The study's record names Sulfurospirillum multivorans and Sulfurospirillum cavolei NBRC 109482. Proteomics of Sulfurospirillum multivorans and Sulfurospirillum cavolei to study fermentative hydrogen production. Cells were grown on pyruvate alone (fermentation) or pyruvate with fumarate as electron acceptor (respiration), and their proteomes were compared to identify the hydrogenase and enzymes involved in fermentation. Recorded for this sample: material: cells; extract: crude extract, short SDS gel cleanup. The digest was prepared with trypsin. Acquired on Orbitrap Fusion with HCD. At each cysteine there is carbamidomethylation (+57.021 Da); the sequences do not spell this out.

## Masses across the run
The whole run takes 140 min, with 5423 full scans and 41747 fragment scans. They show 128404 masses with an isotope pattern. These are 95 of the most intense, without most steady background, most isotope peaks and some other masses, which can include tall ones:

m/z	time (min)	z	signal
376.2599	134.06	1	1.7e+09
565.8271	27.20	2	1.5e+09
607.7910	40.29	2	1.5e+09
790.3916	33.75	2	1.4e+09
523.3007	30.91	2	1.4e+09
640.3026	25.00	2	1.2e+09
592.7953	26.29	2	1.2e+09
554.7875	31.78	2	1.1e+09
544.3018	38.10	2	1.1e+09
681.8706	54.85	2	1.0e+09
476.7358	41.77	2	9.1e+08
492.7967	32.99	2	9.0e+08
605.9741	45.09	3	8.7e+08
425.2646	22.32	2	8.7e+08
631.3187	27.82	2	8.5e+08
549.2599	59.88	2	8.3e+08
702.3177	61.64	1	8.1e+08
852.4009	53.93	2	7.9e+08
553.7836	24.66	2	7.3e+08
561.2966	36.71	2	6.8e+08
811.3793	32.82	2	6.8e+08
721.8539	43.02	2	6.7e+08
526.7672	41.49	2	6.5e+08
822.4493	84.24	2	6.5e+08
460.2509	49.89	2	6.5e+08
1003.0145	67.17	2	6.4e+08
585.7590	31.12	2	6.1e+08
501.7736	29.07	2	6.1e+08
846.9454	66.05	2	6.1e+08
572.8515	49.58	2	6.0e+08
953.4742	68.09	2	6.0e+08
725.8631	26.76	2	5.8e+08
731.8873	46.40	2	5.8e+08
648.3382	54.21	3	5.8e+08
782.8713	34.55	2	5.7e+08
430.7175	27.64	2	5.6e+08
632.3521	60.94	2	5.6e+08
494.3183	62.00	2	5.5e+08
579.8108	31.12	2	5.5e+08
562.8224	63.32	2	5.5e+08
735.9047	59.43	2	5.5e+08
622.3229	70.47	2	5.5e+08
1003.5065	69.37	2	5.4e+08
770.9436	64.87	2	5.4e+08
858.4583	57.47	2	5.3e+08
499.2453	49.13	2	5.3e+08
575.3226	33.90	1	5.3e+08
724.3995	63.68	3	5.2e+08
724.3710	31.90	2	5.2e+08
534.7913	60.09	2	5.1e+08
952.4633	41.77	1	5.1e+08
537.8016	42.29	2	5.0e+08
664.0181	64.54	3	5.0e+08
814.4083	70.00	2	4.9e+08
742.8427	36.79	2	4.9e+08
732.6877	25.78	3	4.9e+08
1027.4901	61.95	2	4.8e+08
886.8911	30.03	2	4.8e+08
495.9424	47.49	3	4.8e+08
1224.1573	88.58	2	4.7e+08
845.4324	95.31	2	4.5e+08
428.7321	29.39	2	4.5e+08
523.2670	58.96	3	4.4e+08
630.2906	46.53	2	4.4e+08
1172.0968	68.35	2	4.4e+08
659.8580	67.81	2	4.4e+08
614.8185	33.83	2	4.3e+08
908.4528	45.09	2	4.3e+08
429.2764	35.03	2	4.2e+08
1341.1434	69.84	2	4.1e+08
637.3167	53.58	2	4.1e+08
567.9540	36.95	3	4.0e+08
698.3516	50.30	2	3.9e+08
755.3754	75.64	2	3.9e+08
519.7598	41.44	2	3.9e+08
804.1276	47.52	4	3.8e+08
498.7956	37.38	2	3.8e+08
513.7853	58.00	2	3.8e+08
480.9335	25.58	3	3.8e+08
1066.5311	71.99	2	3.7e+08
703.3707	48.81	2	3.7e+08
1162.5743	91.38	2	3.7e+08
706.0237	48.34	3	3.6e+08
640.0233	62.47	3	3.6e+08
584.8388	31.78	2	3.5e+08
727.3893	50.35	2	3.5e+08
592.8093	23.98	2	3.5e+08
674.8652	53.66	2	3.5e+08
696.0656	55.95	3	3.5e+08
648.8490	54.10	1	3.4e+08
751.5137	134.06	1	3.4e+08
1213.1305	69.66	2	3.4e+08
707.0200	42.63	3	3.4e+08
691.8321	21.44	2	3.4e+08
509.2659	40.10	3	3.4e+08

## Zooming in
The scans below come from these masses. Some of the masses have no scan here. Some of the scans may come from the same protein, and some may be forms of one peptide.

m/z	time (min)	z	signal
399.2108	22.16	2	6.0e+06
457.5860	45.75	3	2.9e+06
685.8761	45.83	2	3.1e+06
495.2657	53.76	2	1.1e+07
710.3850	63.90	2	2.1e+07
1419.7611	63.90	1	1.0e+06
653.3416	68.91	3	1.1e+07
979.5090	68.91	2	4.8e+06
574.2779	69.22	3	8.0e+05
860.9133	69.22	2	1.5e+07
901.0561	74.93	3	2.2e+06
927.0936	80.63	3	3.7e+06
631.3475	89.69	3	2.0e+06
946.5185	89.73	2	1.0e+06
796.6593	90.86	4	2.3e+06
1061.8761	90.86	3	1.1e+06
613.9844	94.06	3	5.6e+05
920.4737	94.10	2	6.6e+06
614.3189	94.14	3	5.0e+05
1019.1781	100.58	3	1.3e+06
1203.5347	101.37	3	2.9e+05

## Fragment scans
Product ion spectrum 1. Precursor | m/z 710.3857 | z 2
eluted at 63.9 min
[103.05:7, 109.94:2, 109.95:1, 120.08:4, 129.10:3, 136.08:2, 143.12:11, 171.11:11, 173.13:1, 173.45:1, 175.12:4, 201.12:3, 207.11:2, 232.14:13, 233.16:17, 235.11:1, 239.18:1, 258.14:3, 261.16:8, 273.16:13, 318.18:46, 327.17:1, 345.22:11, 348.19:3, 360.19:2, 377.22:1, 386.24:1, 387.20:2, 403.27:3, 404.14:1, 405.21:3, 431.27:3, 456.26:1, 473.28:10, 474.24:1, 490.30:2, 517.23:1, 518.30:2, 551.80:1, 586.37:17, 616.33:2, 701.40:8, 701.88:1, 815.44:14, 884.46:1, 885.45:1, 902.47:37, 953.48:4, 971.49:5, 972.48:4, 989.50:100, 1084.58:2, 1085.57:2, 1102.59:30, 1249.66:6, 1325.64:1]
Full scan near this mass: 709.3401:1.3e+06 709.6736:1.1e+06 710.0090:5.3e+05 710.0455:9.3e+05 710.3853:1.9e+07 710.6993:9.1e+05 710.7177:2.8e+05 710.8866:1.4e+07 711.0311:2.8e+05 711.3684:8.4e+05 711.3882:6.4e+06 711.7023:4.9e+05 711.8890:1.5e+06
Marked peaks: imm. F = 120.08 | a(2) = 143.12 | b(2) = 171.11 | internal-LS-CO = 173.13 | y(1) = 175.12 | internal-LS = 201.12 | y(2) = 232.14 | internal-LF-CO = 233.16 | internal-LF = 261.16 | b(3) = 318.18 | y(3) = 345.22 | internal-FLS = 348.19 | a(4) = 403.27 | internal-SSND = 404.14 | b(4) = 431.27 | y(4)-NH3 = 456.26 | y(4) = 473.28 | a(5) = 490.30 | b(5) = 518.30 | y(10)++ = 551.80 | y(5) = 586.37 | y(11)-H2O++ = 616.33 | y(6) = 701.40 | y(7) = 815.44 | y(8)-H2O = 884.46 | y(8)-NH3 = 885.45 | y(8) = 902.47 | y(9)-H2O = 971.49 | y(9)-NH3 = 972.48 | y(9) = 989.50 | y(10)-H2O = 1084.58 | y(10)-NH3 = 1085.57 | y(10) = 1102.59 | y(11) = 1249.66
Best hit: GLFLSSNDLQLGR, very strong
Protein: Ornithine carbamoyltransferase (argF, A0AA86AKA3)

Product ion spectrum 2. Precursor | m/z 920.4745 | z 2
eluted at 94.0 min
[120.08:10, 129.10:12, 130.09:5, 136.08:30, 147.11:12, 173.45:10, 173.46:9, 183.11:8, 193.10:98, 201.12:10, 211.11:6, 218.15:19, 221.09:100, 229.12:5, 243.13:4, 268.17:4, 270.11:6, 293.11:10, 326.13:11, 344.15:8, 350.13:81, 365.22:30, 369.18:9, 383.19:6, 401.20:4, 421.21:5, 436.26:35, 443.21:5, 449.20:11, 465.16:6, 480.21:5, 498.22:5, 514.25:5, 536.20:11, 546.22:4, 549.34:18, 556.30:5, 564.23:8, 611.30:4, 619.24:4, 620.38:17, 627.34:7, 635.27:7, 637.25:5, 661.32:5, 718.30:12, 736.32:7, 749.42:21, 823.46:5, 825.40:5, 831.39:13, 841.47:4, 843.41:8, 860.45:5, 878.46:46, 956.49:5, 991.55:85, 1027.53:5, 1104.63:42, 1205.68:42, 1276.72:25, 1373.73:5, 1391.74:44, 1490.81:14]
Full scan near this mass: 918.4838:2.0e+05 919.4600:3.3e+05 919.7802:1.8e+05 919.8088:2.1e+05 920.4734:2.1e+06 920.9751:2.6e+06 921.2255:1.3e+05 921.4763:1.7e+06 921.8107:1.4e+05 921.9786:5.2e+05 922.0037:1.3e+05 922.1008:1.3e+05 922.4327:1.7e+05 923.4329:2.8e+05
Marked peaks: imm. F = 120.08 | y(1)-H2O = 129.10 | y(1)-NH3 = 130.09 | imm. Y = 136.08 | y(1) = 147.11 | a(2) = 193.10 | y(2)-NH3 = 201.12 | internal-EV-H2O = 211.11 | y(2) = 218.15 | b(2) = 221.09 | internal-EV = 229.12 | internal-LE = 243.13 | internal-YE = 293.11 | internal-EVD-H2O = 326.13 | internal-EVD = 344.15 | b(3) = 350.13 | y(3) = 365.22 | internal-DATI = 401.20 | a(4) = 421.21 | y(4) = 436.26 | internal-LEEA = 443.21 | b(4) = 449.20 | b(5)-H2O = 546.22 | y(5) = 549.34 | b(5) = 564.23 | y(6) = 620.38 | b(6) = 635.27 | b(7)-H2O = 718.30 | b(7) = 736.32 | y(7) = 749.42 | b(8)-H2O = 831.39 | y(8)-H2O = 860.45 | y(8) = 878.46 | y(9) = 991.55 | y(10) = 1104.63 | y(11) = 1205.68 | y(12) = 1276.72 | y(13)-H2O = 1373.73 | y(13) = 1391.74 | y(14) = 1490.81
Best hit: GYEVDATILEEALAFAK, very strong
Protein: Ornithine carbamoyltransferase (argF, A0AA86AKA3)

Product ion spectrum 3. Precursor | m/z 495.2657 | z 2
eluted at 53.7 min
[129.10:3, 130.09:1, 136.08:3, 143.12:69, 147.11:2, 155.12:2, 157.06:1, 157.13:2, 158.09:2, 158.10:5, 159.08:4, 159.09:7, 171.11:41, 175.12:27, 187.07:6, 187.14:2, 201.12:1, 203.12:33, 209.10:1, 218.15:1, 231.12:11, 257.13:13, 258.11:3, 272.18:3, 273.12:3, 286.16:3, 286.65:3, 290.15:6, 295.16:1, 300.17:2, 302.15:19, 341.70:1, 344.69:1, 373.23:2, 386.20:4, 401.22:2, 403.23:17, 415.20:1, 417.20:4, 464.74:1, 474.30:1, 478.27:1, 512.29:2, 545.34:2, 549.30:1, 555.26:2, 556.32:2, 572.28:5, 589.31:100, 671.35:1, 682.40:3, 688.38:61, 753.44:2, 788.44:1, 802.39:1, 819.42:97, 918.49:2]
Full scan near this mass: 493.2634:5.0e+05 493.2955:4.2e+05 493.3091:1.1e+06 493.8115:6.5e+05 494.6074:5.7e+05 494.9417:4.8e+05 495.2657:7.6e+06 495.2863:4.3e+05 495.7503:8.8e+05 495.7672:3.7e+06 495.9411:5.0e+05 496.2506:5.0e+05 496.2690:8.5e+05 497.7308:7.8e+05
Marked peaks: a(2) = 143.12 | y(1)-NH3 = 158.09 | imm. W = 159.09 | b(2) = 171.11 | y(1) = 175.12 | internal-VM-CO = 203.12 | internal-VM = 231.12 | internal-WL-CO = 272.18 | y(2)-NH3 = 273.12 | y(4)-H2O++ = 286.16 | y(4)-NH3++ = 286.65 | y(2) = 290.15 | y(4)++ = 295.16 | internal-WL = 300.17 | b(3) = 302.15 | y(5)++ = 344.69 | a(4) = 373.23 | y(3)-NH3 = 386.20 | b(4) = 401.22 | y(3) = 403.23 | internal-WLD = 415.20 | internal-MVW = 417.20 | y(4)-NH3 = 572.28 | y(4) = 589.31 | y(5)-NH3 = 671.35 | y(5) = 688.38 | y(6)-NH3 = 802.39 | y(6) = 819.42 | y(7) = 918.49
Best hit: AVMVWLDR, very strong
Protein: Ornithine carbamoyltransferase (argF, A0AA86AKA3)

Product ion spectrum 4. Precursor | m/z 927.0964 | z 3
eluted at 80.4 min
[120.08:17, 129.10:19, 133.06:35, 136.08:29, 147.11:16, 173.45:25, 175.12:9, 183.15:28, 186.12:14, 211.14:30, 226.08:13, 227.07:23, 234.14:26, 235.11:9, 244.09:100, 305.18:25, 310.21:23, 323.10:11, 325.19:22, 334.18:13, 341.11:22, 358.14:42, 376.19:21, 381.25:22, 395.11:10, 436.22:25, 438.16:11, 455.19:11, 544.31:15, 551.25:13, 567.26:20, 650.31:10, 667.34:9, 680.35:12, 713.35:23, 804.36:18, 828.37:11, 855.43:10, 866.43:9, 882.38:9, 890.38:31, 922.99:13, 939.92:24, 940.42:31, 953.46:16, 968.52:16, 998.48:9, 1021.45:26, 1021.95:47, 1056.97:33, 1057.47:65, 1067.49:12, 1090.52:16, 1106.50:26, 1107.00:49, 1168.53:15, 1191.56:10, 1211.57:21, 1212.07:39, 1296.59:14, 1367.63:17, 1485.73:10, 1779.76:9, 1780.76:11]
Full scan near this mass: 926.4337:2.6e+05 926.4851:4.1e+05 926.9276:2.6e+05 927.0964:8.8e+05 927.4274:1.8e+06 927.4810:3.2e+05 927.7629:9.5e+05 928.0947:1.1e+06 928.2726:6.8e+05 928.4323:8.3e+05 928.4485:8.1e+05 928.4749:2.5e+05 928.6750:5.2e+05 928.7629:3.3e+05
Marked peaks: y(1)-H2O = 129.10 | imm. Y = 136.08 | y(1) = 147.11 | internal-PI-CO = 183.15 | internal-PI = 211.14 | b(2)-H2O = 226.08 | b(2)-NH3 = 227.07 | y(2) = 234.14 | internal-AY = 235.11 | b(2) = 244.09 | y(3) = 305.18 | internal-PIV = 310.21 | internal-NPI = 325.19 | internal-VAY = 334.18 | b(3)-NH3 = 341.11 | b(3) = 358.14 | internal-PIVA = 381.25 | y(4) = 436.22 | b(4)-NH3 = 438.16 | b(4) = 455.19 | internal-PIVAY = 544.31 | b(5)-NH3 = 551.25 | y(5) = 567.26 | b(6)-NH3 = 650.31 | b(6) = 667.34 | y(6) = 680.35 | y(14)++ = 804.36 | y(7) = 866.43 | y(16)++ = 890.38 | y(17)++ = 939.92 | y(17)++ 13C = 940.42 | y(8) = 953.46 | y(18)++ = 1021.45 | y(18)++ 13C = 1021.95 | y(19)++ = 1056.97 | y(19)++ 13C = 1057.47 | y(9) = 1090.52 | y(20)++ = 1106.50 | b(20)++ = 1107.00 | y(10) = 1191.56 | y(22)++ = 1211.57 | y(22)++ 13C = 1212.07 | y(16) = 1779.76 | y(16) 13C = 1780.76
Best hit: DQNPIVAYVGDGNNMTHSWLMMASK, very strong
Protein: Ornithine carbamoyltransferase (argF, A0AA86AKA3)

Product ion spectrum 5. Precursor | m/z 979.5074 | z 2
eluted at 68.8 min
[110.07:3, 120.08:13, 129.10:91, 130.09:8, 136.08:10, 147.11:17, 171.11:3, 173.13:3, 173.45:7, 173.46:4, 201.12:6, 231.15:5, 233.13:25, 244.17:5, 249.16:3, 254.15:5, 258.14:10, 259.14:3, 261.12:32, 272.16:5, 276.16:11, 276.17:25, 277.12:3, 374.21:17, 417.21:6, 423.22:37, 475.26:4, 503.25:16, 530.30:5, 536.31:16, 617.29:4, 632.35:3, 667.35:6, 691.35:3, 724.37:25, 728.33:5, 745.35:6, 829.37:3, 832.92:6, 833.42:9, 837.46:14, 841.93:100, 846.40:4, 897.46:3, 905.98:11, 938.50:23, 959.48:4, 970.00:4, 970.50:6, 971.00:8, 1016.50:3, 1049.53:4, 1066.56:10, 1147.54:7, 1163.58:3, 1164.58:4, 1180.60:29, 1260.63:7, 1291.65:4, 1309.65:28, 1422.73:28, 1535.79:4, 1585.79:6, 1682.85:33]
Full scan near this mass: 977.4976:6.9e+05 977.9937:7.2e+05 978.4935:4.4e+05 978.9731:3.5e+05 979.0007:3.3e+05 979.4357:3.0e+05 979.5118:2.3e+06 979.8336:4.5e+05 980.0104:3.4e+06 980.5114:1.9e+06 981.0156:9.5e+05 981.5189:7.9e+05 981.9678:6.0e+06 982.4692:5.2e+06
Marked peaks: imm. F = 120.08 | y(1)-H2O = 129.10 | y(1)-NH3 = 130.09 | imm. Y = 136.08 | y(1) = 147.11 | internal-LG = 171.11 | internal-PY-CO = 233.13 | internal-TLG-H2O = 254.15 | y(2)-H2O = 258.14 | b(2)-NH3 = 259.14 | internal-PY = 261.12 | internal-TLG = 272.16 | y(2) = 276.16 | b(2) = 276.17 | internal-FE = 277.12 | internal-PYL = 374.21 | y(3) = 423.22 | internal-PYLE = 503.25 | y(4) = 536.31 | internal-PYLEN = 617.29 | b(5)-NH3 = 632.35 | y(5) = 667.35 | y(6) = 724.37 | internal-PYLENQ = 745.35 | b(14)-H2O++ = 832.92 | b(14)-NH3++ = 833.42 | y(7) = 837.46 | b(14)++ = 841.93 | y(15)++ = 905.98 | y(8) = 938.50 | precursor-H2O++ = 970.50 | precursor-NH3++ = 971.00 | y(9)-NH3 = 1049.53 | y(9) = 1066.56 | y(10)-NH3 = 1163.58 | y(10)-NH3 13C = 1164.58 | y(10) = 1180.60 | y(11) = 1309.65 | b(13) = 1535.79 | y(13) = 1585.79
Best hit: FKPYLENQTLGMIFEK, very strong
Protein: Ornithine carbamoyltransferase (argF, A0AA86AKA3)

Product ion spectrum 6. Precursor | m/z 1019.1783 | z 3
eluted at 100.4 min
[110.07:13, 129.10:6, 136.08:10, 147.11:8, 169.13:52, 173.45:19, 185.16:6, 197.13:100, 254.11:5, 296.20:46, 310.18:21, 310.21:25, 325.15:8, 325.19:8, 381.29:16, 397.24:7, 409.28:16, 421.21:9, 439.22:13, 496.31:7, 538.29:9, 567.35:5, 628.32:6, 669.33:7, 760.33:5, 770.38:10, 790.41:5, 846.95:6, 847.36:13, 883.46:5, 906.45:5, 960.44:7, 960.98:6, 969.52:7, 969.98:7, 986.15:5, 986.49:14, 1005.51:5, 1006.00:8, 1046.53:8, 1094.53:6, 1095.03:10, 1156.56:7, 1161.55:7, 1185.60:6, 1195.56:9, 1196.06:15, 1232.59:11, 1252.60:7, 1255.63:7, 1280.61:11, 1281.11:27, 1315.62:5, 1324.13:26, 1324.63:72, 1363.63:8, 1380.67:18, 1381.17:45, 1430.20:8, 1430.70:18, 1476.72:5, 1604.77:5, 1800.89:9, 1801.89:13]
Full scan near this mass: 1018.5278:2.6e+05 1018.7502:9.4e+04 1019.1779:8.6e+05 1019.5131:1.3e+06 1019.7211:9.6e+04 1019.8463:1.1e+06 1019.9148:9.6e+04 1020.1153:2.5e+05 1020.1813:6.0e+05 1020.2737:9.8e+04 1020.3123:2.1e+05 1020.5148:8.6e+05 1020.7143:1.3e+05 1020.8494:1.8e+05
Marked peaks: imm. H = 110.07 | y(1)-H2O = 129.10 | imm. Y = 136.08 | y(1) = 147.11 | a(2) = 169.13 | b(2) = 197.13 | b(3) = 296.20 | y(2) = 310.18 | internal-PVI = 310.21 | internal-PVQ = 325.19 | a(4) = 381.29 | internal-PVIS = 397.24 | b(4) = 409.28 | y(3)-H2O = 421.21 | y(3) = 439.22 | b(5) = 496.31 | y(4) = 538.29 | internal-PVISGL = 567.35 | b(12)++ = 628.32 | y(5) = 669.33 | y(6) = 770.38 | b(15)++ = 790.41 | b(16)++ = 846.95 | y(7) = 883.46 | y(26)+++ = 986.15 | y(26)+++ 13C = 986.49 | b(19)++ = 1005.51 | b(19)++ 13C = 1006.00 | y(8) = 1046.53 | y(18)++ = 1094.53 | y(18)++ 13C = 1095.03 | y(9) = 1161.55 | b(22)-NH3++ = 1185.60 | y(20)++ = 1195.56 | y(20)++ 13C = 1196.06 | y(10) = 1232.59 | b(12) = 1255.63 | y(22)++ = 1280.61 | y(22)++ 13C = 1281.11 | y(23)-NH3++ = 1315.62 | y(23)++ = 1324.13 | y(23)++ 13C = 1324.63 | y(11) = 1363.63 | y(24)++ = 1380.67 | y(24)++ 13C = 1381.17 | y(25)++ = 1430.20 | y(25)++ 13C = 1430.70 | y(12) = 1476.72 | y(13) = 1604.77 | y(15) = 1800.89 | y(15) 13C = 1801.89
Best hit: VPVISGLSDSYHPVQLMADYLTMVEYK, very strong
Protein: Ornithine carbamoyltransferase (argF, A0AA86AKA3)

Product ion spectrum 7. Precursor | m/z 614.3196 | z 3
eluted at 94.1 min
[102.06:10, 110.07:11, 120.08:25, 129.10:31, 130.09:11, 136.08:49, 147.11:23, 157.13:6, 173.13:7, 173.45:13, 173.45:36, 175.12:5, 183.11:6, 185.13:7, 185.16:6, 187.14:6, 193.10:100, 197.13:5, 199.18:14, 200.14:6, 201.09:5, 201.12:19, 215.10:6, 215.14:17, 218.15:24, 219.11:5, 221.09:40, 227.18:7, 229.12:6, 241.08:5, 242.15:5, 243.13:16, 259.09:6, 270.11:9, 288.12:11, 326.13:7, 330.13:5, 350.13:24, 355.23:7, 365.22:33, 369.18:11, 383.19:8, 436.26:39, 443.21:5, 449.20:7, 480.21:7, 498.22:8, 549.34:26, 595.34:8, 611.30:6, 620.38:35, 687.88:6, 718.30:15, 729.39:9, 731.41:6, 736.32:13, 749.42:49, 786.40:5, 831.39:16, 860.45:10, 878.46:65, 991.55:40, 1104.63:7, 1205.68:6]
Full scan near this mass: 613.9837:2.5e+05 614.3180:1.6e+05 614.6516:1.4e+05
Marked peaks: imm. E = 102.06 | imm. F = 120.08 | y(1)-H2O = 129.10 | y(1)-NH3 = 130.09 | imm. Y = 136.08 | y(1) = 147.11 | internal-AL-CO = 157.13 | y(3)++ = 183.11 | internal-AL = 185.13 | internal-TI-CO = 187.14 | a(2) = 193.10 | internal-TI-H2O = 197.13 | internal-IL-CO = 199.18 | y(2)-H2O = 200.14 | internal-EA = 201.09 | y(2)-NH3 = 201.12 | internal-VD = 215.10 | internal-TI = 215.14 | y(2) = 218.15 | internal-AF = 219.11 | b(2) = 221.09 | internal-IL = 227.18 | internal-EV = 229.12 | internal-EE-H2O = 241.08 | internal-LE = 243.13 | internal-EE = 259.09 | internal-DAT-H2O = 270.11 | internal-DAT = 288.12 | internal-EEA = 330.13 | b(3) = 350.13 | y(3) = 365.22 | y(4) = 436.26 | internal-LEEA = 443.21 | b(4) = 449.20 | y(5) = 549.34 | y(6) = 620.38 | b(7)-H2O = 718.30 | y(7)-H2O = 731.41 | b(7) = 736.32 | y(7) = 749.42 | b(8)-H2O = 831.39 | y(8)-H2O = 860.45 | y(8) = 878.46 | y(9) = 991.55 | y(10) = 1104.63 | y(11) = 1205.68
Best hit: GYEVDATILEEALAFAK picked at isotope +1, very strong
Protein: Ornithine carbamoyltransferase (argF, A0AA86AKA3)

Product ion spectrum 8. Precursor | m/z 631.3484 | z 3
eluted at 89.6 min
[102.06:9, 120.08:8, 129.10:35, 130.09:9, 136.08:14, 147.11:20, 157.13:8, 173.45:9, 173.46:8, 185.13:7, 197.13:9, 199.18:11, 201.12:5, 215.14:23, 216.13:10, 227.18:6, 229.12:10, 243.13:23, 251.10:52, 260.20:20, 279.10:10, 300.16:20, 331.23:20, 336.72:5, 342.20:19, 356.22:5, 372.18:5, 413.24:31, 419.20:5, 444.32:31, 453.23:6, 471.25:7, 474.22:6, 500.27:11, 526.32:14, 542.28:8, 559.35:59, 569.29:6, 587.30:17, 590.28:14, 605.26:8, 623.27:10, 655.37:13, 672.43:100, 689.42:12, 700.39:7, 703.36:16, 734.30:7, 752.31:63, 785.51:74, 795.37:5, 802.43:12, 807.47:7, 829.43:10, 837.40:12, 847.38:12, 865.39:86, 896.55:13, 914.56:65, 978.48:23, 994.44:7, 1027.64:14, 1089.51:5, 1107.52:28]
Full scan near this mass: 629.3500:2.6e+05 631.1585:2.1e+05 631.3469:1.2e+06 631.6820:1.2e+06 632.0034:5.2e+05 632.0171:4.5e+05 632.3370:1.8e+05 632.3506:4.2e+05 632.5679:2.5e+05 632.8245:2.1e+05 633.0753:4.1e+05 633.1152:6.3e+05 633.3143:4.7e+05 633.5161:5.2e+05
Marked peaks: imm. E = 102.06 | y(1)-H2O = 129.10 | y(1)-NH3 = 130.09 | imm. Y = 136.08 | y(1) = 147.11 | internal-LA-CO = 157.13 | internal-LA = 185.13 | internal-IL-CO = 199.18 | internal-ID-CO = 201.12 | internal-EI-CO = 215.14 | internal-SK = 216.13 | internal-IL = 227.18 | internal-ID = 229.12 | internal-EI = 243.13 | a(2) = 251.10 | y(2) = 260.20 | b(2) = 279.10 | internal-DLA = 300.16 | y(3) = 331.23 | y(6)++ = 336.72 | internal-IID = 342.20 | internal-EIL = 356.22 | internal-EEI = 372.18 | internal-IDLA = 413.24 | y(4) = 444.32 | internal-EIID = 471.25 | internal-SKEE = 474.22 | internal-KEEI = 500.27 | y(5) = 559.35 | b(5)-H2O = 605.26 | b(5) = 623.27 | y(6) = 672.43 | b(6)-H2O = 734.30 | b(6) = 752.31 | y(7) = 785.51 | y(14)++ = 807.47 | a(7) = 837.40 | b(7)-H2O = 847.38 | b(7) = 865.39 | y(8)-H2O = 896.55 | y(8) = 914.56 | b(8) = 978.48 | y(9) = 1027.64 | b(9)-H2O = 1089.51 | b(9) = 1107.52
Best hit: DYSKEEILEIIDLAIK, very strong
Protein: Ornithine carbamoyltransferase (argF, A0AA86AKA3)

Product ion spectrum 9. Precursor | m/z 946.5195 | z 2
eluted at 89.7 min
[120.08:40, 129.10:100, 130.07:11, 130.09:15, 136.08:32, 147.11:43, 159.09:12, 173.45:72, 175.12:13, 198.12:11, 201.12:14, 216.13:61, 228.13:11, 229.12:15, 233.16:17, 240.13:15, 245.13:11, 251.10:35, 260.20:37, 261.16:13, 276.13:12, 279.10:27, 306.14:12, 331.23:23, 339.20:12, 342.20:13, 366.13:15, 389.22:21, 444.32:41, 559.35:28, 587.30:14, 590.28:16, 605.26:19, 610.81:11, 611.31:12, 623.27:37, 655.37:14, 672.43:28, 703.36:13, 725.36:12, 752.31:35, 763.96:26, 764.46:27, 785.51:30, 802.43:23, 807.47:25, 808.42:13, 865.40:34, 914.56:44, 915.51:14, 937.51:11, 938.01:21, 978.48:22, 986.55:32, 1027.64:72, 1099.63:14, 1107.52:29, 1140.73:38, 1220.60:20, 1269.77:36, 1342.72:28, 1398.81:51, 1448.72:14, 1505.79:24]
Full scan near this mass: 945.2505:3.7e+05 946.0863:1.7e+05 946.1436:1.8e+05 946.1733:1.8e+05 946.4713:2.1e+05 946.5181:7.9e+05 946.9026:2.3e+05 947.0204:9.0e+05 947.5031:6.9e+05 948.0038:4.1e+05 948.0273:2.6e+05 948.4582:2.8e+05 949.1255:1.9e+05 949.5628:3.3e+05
Same neutral mass as scan 8, at another charge and at about the same time. The peaks in common include that scan's y(3), y(4), y(5), y(6), y(7), y(8), y(9) and y(14)++.
Marked peaks: y(1)-H2O = 129.10 | y(1)-NH3 = 130.09 | imm. Y = 136.08 | y(1) = 147.11 | internal-SK-H2O = 198.12 | internal-ID-CO = 201.12 | internal-SK = 216.13 | internal-ID = 229.12 | a(2) = 251.10 | y(2) = 260.20 | b(2) = 279.10 | y(3) = 331.23 | internal-IID = 342.20 | b(3) = 366.13 | y(4) = 444.32 | y(5) = 559.35 | b(5)-H2O = 605.26 | b(10)++ = 610.81 | b(10)++ 13C = 611.31 | b(5) = 623.27 | y(6) = 672.43 | b(6) = 752.31 | y(13)++ = 763.96 | y(13)++ 13C = 764.46 | y(7) = 785.51 | y(14)++ = 807.47 | b(7) = 865.40 | y(8) = 914.56 | precursor-H2O++ = 937.51 | precursor-NH3++ = 938.01 | b(8) = 978.48 | y(9) = 1027.64 | b(9) = 1107.52 | y(10) = 1140.73 | b(10) = 1220.60 | y(11) = 1269.77 | y(12) = 1398.81 | b(12) = 1448.72
Best hit: DYSKEEILEIIDLAIK, very strong
Protein: Ornithine carbamoyltransferase (argF, A0AA86AKA3)
Probable co-eluting peptide: IFQYGDAIAIVLAENEK (2+), giving b(2) = 261.16 | b(3) = 389.22 | y(5) = 590.28 | y(6) = 703.36 | y(7) = 802.43 | y(8) = 915.51 | y(9) = 986.55 | y(10) = 1099.63 | y(13) = 1342.72 | y(14) = 1505.79

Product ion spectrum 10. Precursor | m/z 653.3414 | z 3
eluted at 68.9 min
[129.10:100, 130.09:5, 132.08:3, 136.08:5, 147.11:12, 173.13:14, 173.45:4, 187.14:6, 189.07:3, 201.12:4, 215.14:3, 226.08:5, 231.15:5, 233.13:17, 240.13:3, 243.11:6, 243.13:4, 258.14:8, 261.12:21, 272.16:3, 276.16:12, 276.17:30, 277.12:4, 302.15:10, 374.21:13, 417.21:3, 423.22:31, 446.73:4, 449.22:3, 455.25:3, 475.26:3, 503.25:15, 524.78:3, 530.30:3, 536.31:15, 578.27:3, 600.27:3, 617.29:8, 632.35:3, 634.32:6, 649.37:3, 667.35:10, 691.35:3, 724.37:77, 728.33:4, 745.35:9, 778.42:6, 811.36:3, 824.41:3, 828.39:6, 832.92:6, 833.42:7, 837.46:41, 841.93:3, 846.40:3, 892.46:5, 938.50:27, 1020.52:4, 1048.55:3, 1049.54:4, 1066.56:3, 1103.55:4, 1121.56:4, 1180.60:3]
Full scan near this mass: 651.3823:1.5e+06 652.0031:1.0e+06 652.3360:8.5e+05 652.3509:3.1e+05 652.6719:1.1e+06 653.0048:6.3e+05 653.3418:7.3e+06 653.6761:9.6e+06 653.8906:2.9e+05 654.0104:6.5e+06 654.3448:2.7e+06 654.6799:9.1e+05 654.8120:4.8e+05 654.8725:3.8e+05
Same neutral mass as scan 5, in a different charge state and at about the same time. The peaks in common include scan 5's y(3), y(4), y(5), y(6), y(7), y(8), y(9) and y(10).
Marked peaks: y(1)-H2O = 129.10 | y(1)-NH3 = 130.09 | imm. Y = 136.08 | y(1) = 147.11 | internal-TL-CO = 187.14 | internal-GM = 189.07 | internal-TL = 215.14 | internal-PY-CO = 233.13 | internal-NQ = 243.11 | internal-LE = 243.13 | y(2)-H2O = 258.14 | internal-PY = 261.12 | internal-TLG = 272.16 | y(2) = 276.16 | b(2) = 276.17 | internal-FE = 277.12 | internal-LGM = 302.15 | internal-PYL = 374.21 | y(3) = 423.22 | b(7)++ = 446.73 | internal-GMIF = 449.22 | internal-PYLE = 503.25 | y(9)-H2O++ = 524.78 | y(4) = 536.31 | internal-PYLEN = 617.29 | b(5)-NH3 = 632.35 | b(5) = 649.37 | y(5) = 667.35 | y(6) = 724.37 | internal-PYLENQ = 745.35 | b(6) = 778.42 | b(14)-H2O++ = 832.92 | b(14)-NH3++ = 833.42 | y(7) = 837.46 | b(14)++ = 841.93 | b(7) = 892.46 | y(8) = 938.50 | b(8) = 1020.52 | y(9)-H2O = 1048.55 | y(9)-NH3 = 1049.54 | y(9) = 1066.56 | b(9)-H2O = 1103.55 | b(9) = 1121.56 | y(10) = 1180.60
Best hit: FKPYLENQTLGMIFEK, very strong
Protein: Ornithine carbamoyltransferase (argF, A0AA86AKA3)

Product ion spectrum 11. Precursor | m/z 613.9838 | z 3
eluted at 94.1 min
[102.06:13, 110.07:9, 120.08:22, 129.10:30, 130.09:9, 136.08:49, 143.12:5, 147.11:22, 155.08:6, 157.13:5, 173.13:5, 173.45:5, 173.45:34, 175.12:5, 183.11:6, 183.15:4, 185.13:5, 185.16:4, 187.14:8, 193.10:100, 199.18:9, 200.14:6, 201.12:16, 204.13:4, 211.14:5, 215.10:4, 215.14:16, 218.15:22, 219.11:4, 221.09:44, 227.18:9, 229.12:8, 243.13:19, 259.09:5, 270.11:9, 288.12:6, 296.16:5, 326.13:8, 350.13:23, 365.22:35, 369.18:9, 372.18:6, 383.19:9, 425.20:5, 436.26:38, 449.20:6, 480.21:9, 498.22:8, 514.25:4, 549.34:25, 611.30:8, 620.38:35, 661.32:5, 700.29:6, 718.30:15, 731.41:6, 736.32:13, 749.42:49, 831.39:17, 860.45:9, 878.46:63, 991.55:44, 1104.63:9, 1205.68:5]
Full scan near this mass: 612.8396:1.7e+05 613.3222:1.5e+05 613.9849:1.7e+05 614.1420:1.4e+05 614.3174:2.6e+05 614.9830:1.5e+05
Same neutral mass as scan 2, in a different charge state and at about the same time. Shared peaks include that scan's y(4), y(5), y(6), y(7), y(8), y(9), y(10) and y(11).
Marked peaks: imm. E = 102.06 | imm. F = 120.08 | y(1)-H2O = 129.10 | y(1)-NH3 = 130.09 | imm. Y = 136.08 | y(1) = 147.11 | internal-AL-CO = 157.13 | y(3)++ = 183.11 | internal-AL = 185.13 | internal-TI-CO = 187.14 | a(2) = 193.10 | internal-IL-CO = 199.18 | y(2)-H2O = 200.14 | y(2)-NH3 = 201.12 | internal-VD = 215.10 | internal-TI = 215.14 | y(2) = 218.15 | internal-AF = 219.11 | b(2) = 221.09 | internal-IL = 227.18 | internal-EV = 229.12 | internal-LE = 243.13 | internal-EE = 259.09 | internal-DAT-H2O = 270.11 | internal-DAT = 288.12 | b(3) = 350.13 | y(3) = 365.22 | internal-LEE = 372.18 | y(4) = 436.26 | b(4) = 449.20 | y(5) = 549.34 | y(6) = 620.38 | b(7)-H2O = 718.30 | y(7)-H2O = 731.41 | b(7) = 736.32 | y(7) = 749.42 | b(8)-H2O = 831.39 | y(8)-H2O = 860.45 | y(8) = 878.46 | y(9) = 991.55 | y(10) = 1104.63 | y(11) = 1205.68
Best hit: GYEVDATILEEALAFAK, very strong
Protein: Ornithine carbamoyltransferase (argF, A0AA86AKA3)

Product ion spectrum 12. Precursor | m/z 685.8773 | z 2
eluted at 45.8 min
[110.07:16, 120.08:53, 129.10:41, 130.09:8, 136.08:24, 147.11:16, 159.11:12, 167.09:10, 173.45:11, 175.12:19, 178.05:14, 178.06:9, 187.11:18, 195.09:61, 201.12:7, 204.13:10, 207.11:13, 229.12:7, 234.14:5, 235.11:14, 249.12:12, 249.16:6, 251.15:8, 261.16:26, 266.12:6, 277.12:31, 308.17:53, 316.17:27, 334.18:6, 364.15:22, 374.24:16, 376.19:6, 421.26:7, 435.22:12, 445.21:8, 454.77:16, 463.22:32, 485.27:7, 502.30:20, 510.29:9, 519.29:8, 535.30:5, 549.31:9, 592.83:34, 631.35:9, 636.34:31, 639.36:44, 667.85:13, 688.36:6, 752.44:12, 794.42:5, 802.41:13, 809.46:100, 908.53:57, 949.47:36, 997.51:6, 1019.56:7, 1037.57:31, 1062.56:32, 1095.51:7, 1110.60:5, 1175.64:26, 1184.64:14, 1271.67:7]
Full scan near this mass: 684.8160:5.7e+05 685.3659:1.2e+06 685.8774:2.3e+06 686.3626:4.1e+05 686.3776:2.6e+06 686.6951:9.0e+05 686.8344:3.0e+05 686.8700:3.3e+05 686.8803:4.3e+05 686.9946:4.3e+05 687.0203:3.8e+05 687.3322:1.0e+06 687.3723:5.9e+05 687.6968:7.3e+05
Marked peaks: imm. H = 110.07 | imm. F = 120.08 | y(1)-H2O = 129.10 | y(1)-NH3 = 130.09 | y(1) = 147.11 | a(2) = 159.11 | b(2) = 187.11 | internal-EV-CO = 201.12 | y(2) = 204.13 | internal-SF-CO = 207.11 | internal-EV = 229.12 | internal-SF = 235.11 | internal-FE-CO = 249.12 | internal-IH = 251.15 | y(3) = 261.16 | internal-HQ = 266.12 | internal-FE = 277.12 | internal-GIH = 308.17 | b(3)-H2O = 316.17 | b(3) = 334.18 | internal-SFE = 364.15 | y(4) = 374.24 | internal-FEV = 376.19 | a(4) = 435.22 | b(4)-H2O = 445.21 | y(9)++ = 454.77 | b(4) = 463.22 | y(5)-NH3 = 485.27 | y(5) = 502.30 | y(10)-H2O++ = 510.29 | y(10)++ = 519.29 | y(11)++ = 592.83 | y(12)++ = 636.34 | y(6) = 639.36 | y(7) = 752.44 | y(8) = 809.46 | y(9) = 908.53 | b(9) = 997.51 | y(10)-H2O = 1019.56 | y(10) = 1037.57 | b(10) = 1110.60 | y(11) = 1184.64 | y(12) = 1271.67
Best hit: VSFEVGIHQLGGK, very strong
Protein: Ornithine carbamoyltransferase (argF, A0AA86AKA3)

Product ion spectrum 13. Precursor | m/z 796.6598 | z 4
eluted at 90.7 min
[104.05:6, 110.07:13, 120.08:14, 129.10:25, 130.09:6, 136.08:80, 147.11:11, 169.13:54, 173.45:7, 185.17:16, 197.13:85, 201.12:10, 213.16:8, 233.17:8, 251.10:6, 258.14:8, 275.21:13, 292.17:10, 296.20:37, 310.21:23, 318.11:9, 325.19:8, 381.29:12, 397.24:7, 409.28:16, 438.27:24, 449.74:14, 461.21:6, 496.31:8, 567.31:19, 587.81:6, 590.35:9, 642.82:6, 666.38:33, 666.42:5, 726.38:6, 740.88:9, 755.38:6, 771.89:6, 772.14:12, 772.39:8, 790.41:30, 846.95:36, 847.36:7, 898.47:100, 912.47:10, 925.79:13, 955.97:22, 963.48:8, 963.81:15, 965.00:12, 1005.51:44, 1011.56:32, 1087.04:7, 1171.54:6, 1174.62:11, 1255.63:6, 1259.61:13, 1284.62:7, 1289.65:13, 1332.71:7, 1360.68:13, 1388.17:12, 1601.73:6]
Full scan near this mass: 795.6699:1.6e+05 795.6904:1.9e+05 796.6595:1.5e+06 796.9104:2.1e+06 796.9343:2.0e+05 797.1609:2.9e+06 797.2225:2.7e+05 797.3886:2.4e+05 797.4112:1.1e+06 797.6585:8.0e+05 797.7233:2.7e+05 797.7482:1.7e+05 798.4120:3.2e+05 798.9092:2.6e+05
Compared with scan 6, the neutral mass is about 128.10 Da heavier. Recurring here: scan 6's b(3), b(4), b(5), b(12), b(15)++, b(16)++, b(19)++ and y(1). Moved by the same mass: that scan's y(2) to 438.27 (y(3) here), y(3) to 567.31 (y(4) here), y(4) to 666.38 (y(5) here), y(6) to 898.47 (y(7) here), y(7) to 1011.56 (y(8) here).
Marked peaks: imm. M = 104.05 | imm. H = 110.07 | y(1)-H2O = 129.10 | y(1)-NH3 = 130.09 | imm. Y = 136.08 | y(1) = 147.11 | a(2) = 169.13 | internal-VI-CO = 185.17 | b(2) = 197.13 | internal-IS = 201.12 | internal-VI = 213.16 | internal-SY = 251.10 | internal-ISG = 258.14 | y(2) = 275.21 | internal-YK = 292.17 | b(3) = 296.20 | internal-PVI = 310.21 | internal-MAD = 318.11 | internal-PVQ = 325.19 | a(4) = 381.29 | internal-PVIS = 397.24 | b(4) = 409.28 | y(3) = 438.27 | y(7)++ = 449.74 | internal-TMVE = 461.21 | b(5) = 496.31 | y(4) = 567.31 | y(9)++ = 587.81 | y(5) = 666.38 | b(7) = 666.42 | b(14)++ = 726.38 | y(27)++++ = 771.89 | y(27)++++ 13C = 772.14 | y(27)++++ 13C2 = 772.39 | b(15)++ = 790.41 | b(16)++ = 846.95 | y(7) = 898.47 | b(17)++ = 912.47 | y(24)+++ = 925.79 | y(25)+++ = 963.48 | y(25)+++ 13C = 963.81 | y(16)++ = 965.00 | b(19)++ = 1005.51 | y(8) = 1011.56 | b(20)++ = 1087.04 | y(9) = 1174.62 | b(12) = 1255.63 | y(10) = 1289.65 | y(11) = 1360.68 | y(24)++ = 1388.17
Best hit: VPVISGLSDSYHPVQLMADYLTMVEYKK, very strong
Protein: Ornithine carbamoyltransferase (argF, A0AA86AKA3)

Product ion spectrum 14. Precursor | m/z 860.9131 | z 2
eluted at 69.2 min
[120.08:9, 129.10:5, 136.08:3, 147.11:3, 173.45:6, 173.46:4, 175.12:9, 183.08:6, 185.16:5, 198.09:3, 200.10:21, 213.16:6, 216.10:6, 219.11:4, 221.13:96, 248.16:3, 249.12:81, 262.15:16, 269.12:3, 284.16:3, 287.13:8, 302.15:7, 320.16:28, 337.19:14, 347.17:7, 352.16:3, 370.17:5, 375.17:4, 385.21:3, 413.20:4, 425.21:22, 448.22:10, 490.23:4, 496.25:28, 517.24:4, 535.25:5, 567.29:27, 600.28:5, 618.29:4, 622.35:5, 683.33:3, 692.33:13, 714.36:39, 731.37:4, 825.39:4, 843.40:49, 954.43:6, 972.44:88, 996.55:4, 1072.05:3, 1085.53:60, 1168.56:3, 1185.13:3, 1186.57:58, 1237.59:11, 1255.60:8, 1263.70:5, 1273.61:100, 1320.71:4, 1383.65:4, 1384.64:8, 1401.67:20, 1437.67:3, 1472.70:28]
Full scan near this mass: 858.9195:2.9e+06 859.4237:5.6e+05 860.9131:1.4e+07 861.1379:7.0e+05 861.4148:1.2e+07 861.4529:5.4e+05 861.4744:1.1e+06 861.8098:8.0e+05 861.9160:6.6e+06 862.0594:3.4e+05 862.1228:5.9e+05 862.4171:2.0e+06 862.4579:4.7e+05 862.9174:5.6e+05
Marked peaks: imm. F = 120.08 | imm. Y = 136.08 | y(1) = 175.12 | internal-QS-H2O = 198.09 | internal-AQ = 200.10 | internal-QS = 216.10 | internal-FA = 219.11 | a(2) = 221.13 | b(2) = 249.12 | y(2) = 262.15 | internal-AQS-H2O = 269.12 | internal-AQS = 287.13 | b(3)-H2O = 302.15 | b(3) = 320.16 | internal-FAQ = 347.17 | y(3) = 425.21 | b(4) = 448.22 | y(4) = 496.25 | b(5)-H2O = 517.24 | b(5) = 535.25 | y(5) = 567.29 | b(6)-H2O = 618.29 | y(12)-H2O++ = 692.33 | y(6) = 714.36 | b(7)-H2O = 731.37 | y(7)-H2O = 825.39 | y(7) = 843.40 | y(8)-H2O = 954.43 | y(8) = 972.44 | y(9) = 1085.53 | y(10)-H2O = 1168.56 | y(10) = 1186.57 | y(11)-H2O = 1255.60 | y(11) = 1273.61 | y(12)-H2O = 1383.65 | y(12)-NH3 = 1384.64 | y(12) = 1401.67 | y(13) = 1472.70
Best hit: TFAQSTLEEFAAYSR, very strong
Protein: Ornithine carbamoyltransferase (argF, A0AA86AKA3)

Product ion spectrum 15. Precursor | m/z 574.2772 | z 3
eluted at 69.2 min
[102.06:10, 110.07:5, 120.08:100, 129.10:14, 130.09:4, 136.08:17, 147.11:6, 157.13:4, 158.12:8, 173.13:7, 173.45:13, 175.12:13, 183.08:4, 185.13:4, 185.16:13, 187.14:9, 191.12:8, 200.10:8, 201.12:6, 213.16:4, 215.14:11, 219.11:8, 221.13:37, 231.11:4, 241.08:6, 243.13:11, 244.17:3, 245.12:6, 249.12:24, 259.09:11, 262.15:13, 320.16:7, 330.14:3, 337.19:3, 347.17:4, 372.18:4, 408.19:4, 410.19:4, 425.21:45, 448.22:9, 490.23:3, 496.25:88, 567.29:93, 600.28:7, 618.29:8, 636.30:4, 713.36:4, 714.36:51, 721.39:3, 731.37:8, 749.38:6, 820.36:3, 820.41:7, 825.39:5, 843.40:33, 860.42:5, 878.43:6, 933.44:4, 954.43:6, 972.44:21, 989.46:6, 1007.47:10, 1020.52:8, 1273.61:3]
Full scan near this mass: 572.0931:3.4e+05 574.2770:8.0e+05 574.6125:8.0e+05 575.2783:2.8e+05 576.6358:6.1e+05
Same neutral mass as scan 14, at another charge and at about the same time. The peaks in common include that scan's y(2), y(3), y(4), y(5), y(6), y(7), y(8) and y(11).
Marked peaks: imm. E = 102.06 | imm. F = 120.08 | imm. Y = 136.08 | y(1) = 175.12 | internal-TL-CO = 187.14 | internal-FA-CO = 191.12 | internal-AQ = 200.10 | internal-TL = 215.14 | internal-FA = 219.11 | a(2) = 221.13 | b(2)-H2O = 231.11 | internal-EE-H2O = 241.08 | internal-LE = 243.13 | y(2)-NH3 = 245.12 | b(2) = 249.12 | internal-EE = 259.09 | y(2) = 262.15 | b(3) = 320.16 | internal-FAQ = 347.17 | internal-LEE = 372.18 | y(3)-NH3 = 408.19 | y(3) = 425.21 | b(4) = 448.22 | y(4) = 496.25 | y(5) = 567.29 | b(6)-H2O = 618.29 | b(6) = 636.30 | y(6) = 714.36 | a(7) = 721.39 | b(7)-H2O = 731.37 | b(7) = 749.38 | y(7)-H2O = 825.39 | y(7) = 843.40 | b(8)-H2O = 860.42 | b(8) = 878.43 | y(8)-H2O = 954.43 | y(8) = 972.44 | b(9)-H2O = 989.46 | b(9) = 1007.47 | y(11) = 1273.61
Best hit: TFAQSTLEEFAAYSR, very strong
Protein: Ornithine carbamoyltransferase (argF, A0AA86AKA3)

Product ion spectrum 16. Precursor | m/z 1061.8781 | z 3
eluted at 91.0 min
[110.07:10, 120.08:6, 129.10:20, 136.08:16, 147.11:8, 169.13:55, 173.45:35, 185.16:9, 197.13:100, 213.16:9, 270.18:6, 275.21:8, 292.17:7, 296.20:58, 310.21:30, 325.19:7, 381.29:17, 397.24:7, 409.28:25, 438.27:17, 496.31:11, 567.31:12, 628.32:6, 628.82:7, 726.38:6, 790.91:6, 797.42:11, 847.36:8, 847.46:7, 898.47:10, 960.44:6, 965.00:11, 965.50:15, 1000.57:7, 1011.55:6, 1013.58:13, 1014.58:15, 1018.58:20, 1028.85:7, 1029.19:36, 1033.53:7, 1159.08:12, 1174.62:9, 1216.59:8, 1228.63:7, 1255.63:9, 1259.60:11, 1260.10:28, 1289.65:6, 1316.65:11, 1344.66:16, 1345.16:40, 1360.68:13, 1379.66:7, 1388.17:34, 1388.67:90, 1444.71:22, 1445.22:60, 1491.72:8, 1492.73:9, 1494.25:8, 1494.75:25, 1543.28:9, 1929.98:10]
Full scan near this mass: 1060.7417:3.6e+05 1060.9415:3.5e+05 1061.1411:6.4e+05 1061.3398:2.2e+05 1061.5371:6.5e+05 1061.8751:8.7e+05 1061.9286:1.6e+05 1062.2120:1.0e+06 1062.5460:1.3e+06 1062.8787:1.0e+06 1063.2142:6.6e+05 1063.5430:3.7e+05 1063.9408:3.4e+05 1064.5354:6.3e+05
Same neutral mass as scan 13, in a different charge state and at about the same time. Shared peaks include scan 13's y(4), y(7), y(8), y(9), y(10), y(11), y(16)++ and y(24)++.
Marked peaks: imm. H = 110.07 | y(1)-H2O = 129.10 | imm. Y = 136.08 | y(1) = 147.11 | a(2) = 169.13 | internal-VI-CO = 185.16 | b(2) = 197.13 | internal-VI = 213.16 | y(2) = 275.21 | internal-YK = 292.17 | b(3) = 296.20 | internal-PVI = 310.21 | internal-PVQ = 325.19 | a(4) = 381.29 | internal-PVIS = 397.24 | b(4) = 409.28 | y(3) = 438.27 | b(5) = 496.31 | y(4) = 567.31 | b(12)++ = 628.32 | b(12)++ 13C = 628.82 | b(14)++ = 726.38 | y(6) = 797.42 | y(7) = 898.47 | y(16)++ = 965.00 | y(16)++ 13C = 965.50 | y(8) = 1011.55 | y(27)+++ = 1028.85 | y(17)++ = 1033.53 | y(9) = 1174.62 | b(12) = 1255.63 | y(10) = 1289.65 | y(23)++ = 1344.66 | y(23)++ 13C = 1345.16 | y(11) = 1360.68 | y(24)-NH3++ = 1379.66 | y(24)++ = 1388.17 | y(24)++ 13C = 1388.67 | y(25)++ = 1444.71 | y(25)++ 13C = 1445.22 | y(12) = 1491.72 | y(12) 13C = 1492.73 | y(26)++ = 1494.25 | y(26)++ 13C = 1494.75
Best hit: VPVISGLSDSYHPVQLMADYLTMVEYKK, very strong
Protein: Ornithine carbamoyltransferase (argF, A0AA86AKA3)

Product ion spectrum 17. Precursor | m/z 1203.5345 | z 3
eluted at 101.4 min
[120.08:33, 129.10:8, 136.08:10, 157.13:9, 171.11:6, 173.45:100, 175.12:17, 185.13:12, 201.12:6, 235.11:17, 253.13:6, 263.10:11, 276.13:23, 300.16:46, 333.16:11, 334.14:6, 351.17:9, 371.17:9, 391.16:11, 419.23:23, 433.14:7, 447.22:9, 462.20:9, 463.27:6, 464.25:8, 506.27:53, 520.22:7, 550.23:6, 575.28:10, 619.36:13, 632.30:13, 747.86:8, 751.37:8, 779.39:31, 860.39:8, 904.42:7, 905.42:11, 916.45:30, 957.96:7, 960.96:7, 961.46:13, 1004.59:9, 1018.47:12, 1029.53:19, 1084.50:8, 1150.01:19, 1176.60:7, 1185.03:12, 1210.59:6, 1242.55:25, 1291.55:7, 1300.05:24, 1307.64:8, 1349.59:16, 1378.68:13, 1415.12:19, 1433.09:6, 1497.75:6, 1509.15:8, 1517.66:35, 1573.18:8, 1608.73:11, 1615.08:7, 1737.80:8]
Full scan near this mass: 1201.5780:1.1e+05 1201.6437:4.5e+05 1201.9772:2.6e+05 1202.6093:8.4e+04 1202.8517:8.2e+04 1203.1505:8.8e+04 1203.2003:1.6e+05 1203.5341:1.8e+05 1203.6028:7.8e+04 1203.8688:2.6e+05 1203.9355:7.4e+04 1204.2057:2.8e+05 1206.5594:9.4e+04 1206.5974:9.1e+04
Marked peaks: imm. F = 120.08 | imm. Y = 136.08 | a(2) = 157.13 | y(1) = 175.12 | b(2) = 185.13 | internal-AY = 235.11 | internal-DF = 263.10 | internal-FQ = 276.13 | b(3) = 300.16 | internal-FQG = 333.16 | internal-ADF = 334.14 | internal-DFQ = 391.16 | a(4) = 419.23 | internal-DDAM = 433.14 | b(4) = 447.22 | internal-ADFQ = 462.20 | y(4) = 506.27 | b(5) = 575.28 | y(5) = 619.36 | b(6) = 632.30 | y(6) = 779.39 | y(14)-NH3++ = 860.39 | y(15)++ = 904.42 | y(7) = 916.45 | y(16)++ = 960.96 | y(16)++ 13C = 961.46 | y(17)++ = 1018.47 | y(8) = 1029.53 | y(9) = 1176.60 | y(20)++ = 1185.03 | y(21)++ = 1242.55 | y(22)-NH3++ = 1291.55 | y(22)++ = 1300.05 | y(10) = 1307.64 | y(23)++ = 1349.59 | y(11) = 1378.68 | b(25)++ = 1415.12 | y(13) = 1608.73
Best hit: IADFQGFMVDDAMMDLAQDDAMFLHCLPAYR picked at isotope +1, very strong
Protein: Ornithine carbamoyltransferase (argF, A0AA86AKA3)

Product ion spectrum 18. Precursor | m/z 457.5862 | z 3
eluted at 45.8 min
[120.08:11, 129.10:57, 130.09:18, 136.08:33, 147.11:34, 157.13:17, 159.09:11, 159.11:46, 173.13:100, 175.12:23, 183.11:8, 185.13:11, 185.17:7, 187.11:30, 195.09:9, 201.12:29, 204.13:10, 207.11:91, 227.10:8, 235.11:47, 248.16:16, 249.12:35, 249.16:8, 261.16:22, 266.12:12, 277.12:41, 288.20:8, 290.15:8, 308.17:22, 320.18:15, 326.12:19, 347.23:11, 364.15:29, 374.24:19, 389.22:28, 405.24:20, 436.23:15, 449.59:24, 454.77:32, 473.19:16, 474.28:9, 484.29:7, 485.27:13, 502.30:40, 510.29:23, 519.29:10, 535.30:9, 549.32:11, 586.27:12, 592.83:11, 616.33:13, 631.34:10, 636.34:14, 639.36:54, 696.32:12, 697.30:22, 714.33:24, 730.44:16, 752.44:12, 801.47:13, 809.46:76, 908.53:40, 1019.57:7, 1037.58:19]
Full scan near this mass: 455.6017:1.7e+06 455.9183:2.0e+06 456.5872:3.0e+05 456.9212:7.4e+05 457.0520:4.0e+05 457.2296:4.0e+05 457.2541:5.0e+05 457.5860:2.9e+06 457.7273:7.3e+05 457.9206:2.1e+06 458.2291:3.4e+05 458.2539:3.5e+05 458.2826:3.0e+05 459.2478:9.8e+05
Same neutral mass as scan 12, in a different charge state and at about the same time. Shared peaks include that scan's y(7), y(8), y(9), y(9)++, y(10), y(10)++, y(11)++ and y(12)++.
Marked peaks: imm. F = 120.08 | y(1)-H2O = 129.10 | y(1)-NH3 = 130.09 | y(1) = 147.11 | a(2) = 159.11 | b(2) = 187.11 | y(2) = 204.13 | y(3) = 261.16 | internal-GIH = 308.17 | y(6)++ = 320.18 | internal-SFE = 364.15 | y(4) = 374.24 | y(8)++ = 405.24 | internal-GIHQ = 436.23 | y(9)++ = 454.77 | y(5)-NH3 = 485.27 | y(5) = 502.30 | y(10)-H2O++ = 510.29 | y(10)++ = 519.29 | y(11)++ = 592.83 | y(12)++ = 636.34 | y(6) = 639.36 | y(7) = 752.44 | y(8) = 809.46 | y(9) = 908.53 | y(10)-H2O = 1019.57 | y(10) = 1037.58
Best hit: VSFEVGIHQLGGK, very strong
Protein: Ornithine carbamoyltransferase (argF, A0AA86AKA3)

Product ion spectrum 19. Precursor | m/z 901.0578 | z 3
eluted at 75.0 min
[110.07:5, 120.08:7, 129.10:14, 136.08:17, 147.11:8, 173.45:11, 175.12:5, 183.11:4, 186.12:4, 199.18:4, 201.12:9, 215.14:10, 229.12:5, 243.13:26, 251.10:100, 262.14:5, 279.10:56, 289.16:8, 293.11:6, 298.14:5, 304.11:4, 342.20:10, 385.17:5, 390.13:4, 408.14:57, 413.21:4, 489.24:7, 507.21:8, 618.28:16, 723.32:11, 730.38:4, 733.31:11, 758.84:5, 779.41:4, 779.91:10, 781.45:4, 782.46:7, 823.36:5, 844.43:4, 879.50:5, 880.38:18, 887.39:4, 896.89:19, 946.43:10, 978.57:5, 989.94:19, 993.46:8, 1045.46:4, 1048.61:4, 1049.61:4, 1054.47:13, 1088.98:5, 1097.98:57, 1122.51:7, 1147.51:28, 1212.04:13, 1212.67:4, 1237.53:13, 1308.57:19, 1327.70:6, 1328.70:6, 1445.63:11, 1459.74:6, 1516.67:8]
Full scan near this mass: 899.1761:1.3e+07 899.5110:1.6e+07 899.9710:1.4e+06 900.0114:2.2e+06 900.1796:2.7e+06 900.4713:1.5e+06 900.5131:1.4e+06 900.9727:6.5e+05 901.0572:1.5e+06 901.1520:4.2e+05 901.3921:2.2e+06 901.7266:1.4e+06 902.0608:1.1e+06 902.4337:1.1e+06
Marked peaks: imm. H = 110.07 | imm. F = 120.08 | imm. Y = 136.08 | y(1) = 175.12 | internal-EV-CO = 201.12 | internal-EI-CO = 215.14 | internal-EV = 229.12 | internal-EI = 243.13 | a(2) = 251.10 | b(2) = 279.10 | y(2) = 289.16 | internal-YE = 293.11 | internal-SES = 304.11 | b(3)-H2O = 390.13 | b(3) = 408.14 | y(4) = 489.24 | b(4) = 507.21 | y(5) = 618.28 | y(12)++ = 723.32 | y(6) = 733.31 | y(13)++ = 758.84 | y(14)++ = 823.36 | y(7) = 880.38 | y(15)++ = 896.89 | y(16)++ = 946.43 | y(17)++ = 989.94 | y(8) = 993.46 | y(18)-H2O++ = 1045.46 | y(18)++ = 1054.47 | y(19)-H2O++ = 1088.98 | y(19)++ = 1097.98 | y(9) = 1122.51 | y(20)++ = 1147.51 | y(21)++ = 1212.04 | y(10) = 1237.53 | y(11) = 1308.57 | y(12) = 1445.63 | y(13) = 1516.67
Best hit: DYEVSESVFEAHADEIFDEAENR, very strong
Protein: Ornithine carbamoyltransferase (argF, A0AA86AKA3)

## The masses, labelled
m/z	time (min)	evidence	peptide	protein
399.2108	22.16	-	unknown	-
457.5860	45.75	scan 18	VSFEVGIHQLGGK	argF
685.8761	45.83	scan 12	VSFEVGIHQLGGK	argF
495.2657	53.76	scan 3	AVMVWLDR	argF
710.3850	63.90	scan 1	GLFLSSNDLQLGR	argF
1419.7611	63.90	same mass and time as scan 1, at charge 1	GLFLSSNDLQLGR	argF
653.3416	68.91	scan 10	FKPYLENQTLGMIFEK	argF
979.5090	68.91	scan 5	FKPYLENQTLGMIFEK	argF
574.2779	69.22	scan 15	TFAQSTLEEFAAYSR	argF
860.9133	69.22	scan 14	TFAQSTLEEFAAYSR	argF
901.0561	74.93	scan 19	DYEVSESVFEAHADEIFDEAENR	argF
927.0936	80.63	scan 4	DQNPIVAYVGDGNNMTHSWLMMASK	argF
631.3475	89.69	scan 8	DYSKEEILEIIDLAIK	argF
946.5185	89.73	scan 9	DYSKEEILEIIDLAIK	argF
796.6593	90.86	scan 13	VPVISGLSDSYHPVQLMADYLTMVEYKK	argF
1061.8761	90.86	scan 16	VPVISGLSDSYHPVQLMADYLTMVEYKK	argF
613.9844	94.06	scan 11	GYEVDATILEEALAFAK	argF
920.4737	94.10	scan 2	GYEVDATILEEALAFAK	argF
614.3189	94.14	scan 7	GYEVDATILEEALAFAK picked at isotope +1	argF
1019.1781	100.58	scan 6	VPVISGLSDSYHPVQLMADYLTMVEYK	argF
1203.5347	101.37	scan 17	IADFQGFMVDDAMMDLAQDDAMFLHCLPAYR picked at isotope +1	argF

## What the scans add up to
- Scans 1, 2, 3, 4, 5, 6, 7, 8, 9, 10, 11, 12, 13, 14, 15, 16, 17, 18 and 19: 12 peptides of Ornithine carbamoyltransferase (argF, A0AA86AKA3). These scans cover residues 9-24, 34-49, 56-81, 103-170, 182-198, 238-291 and 297-304 of its 308 residues.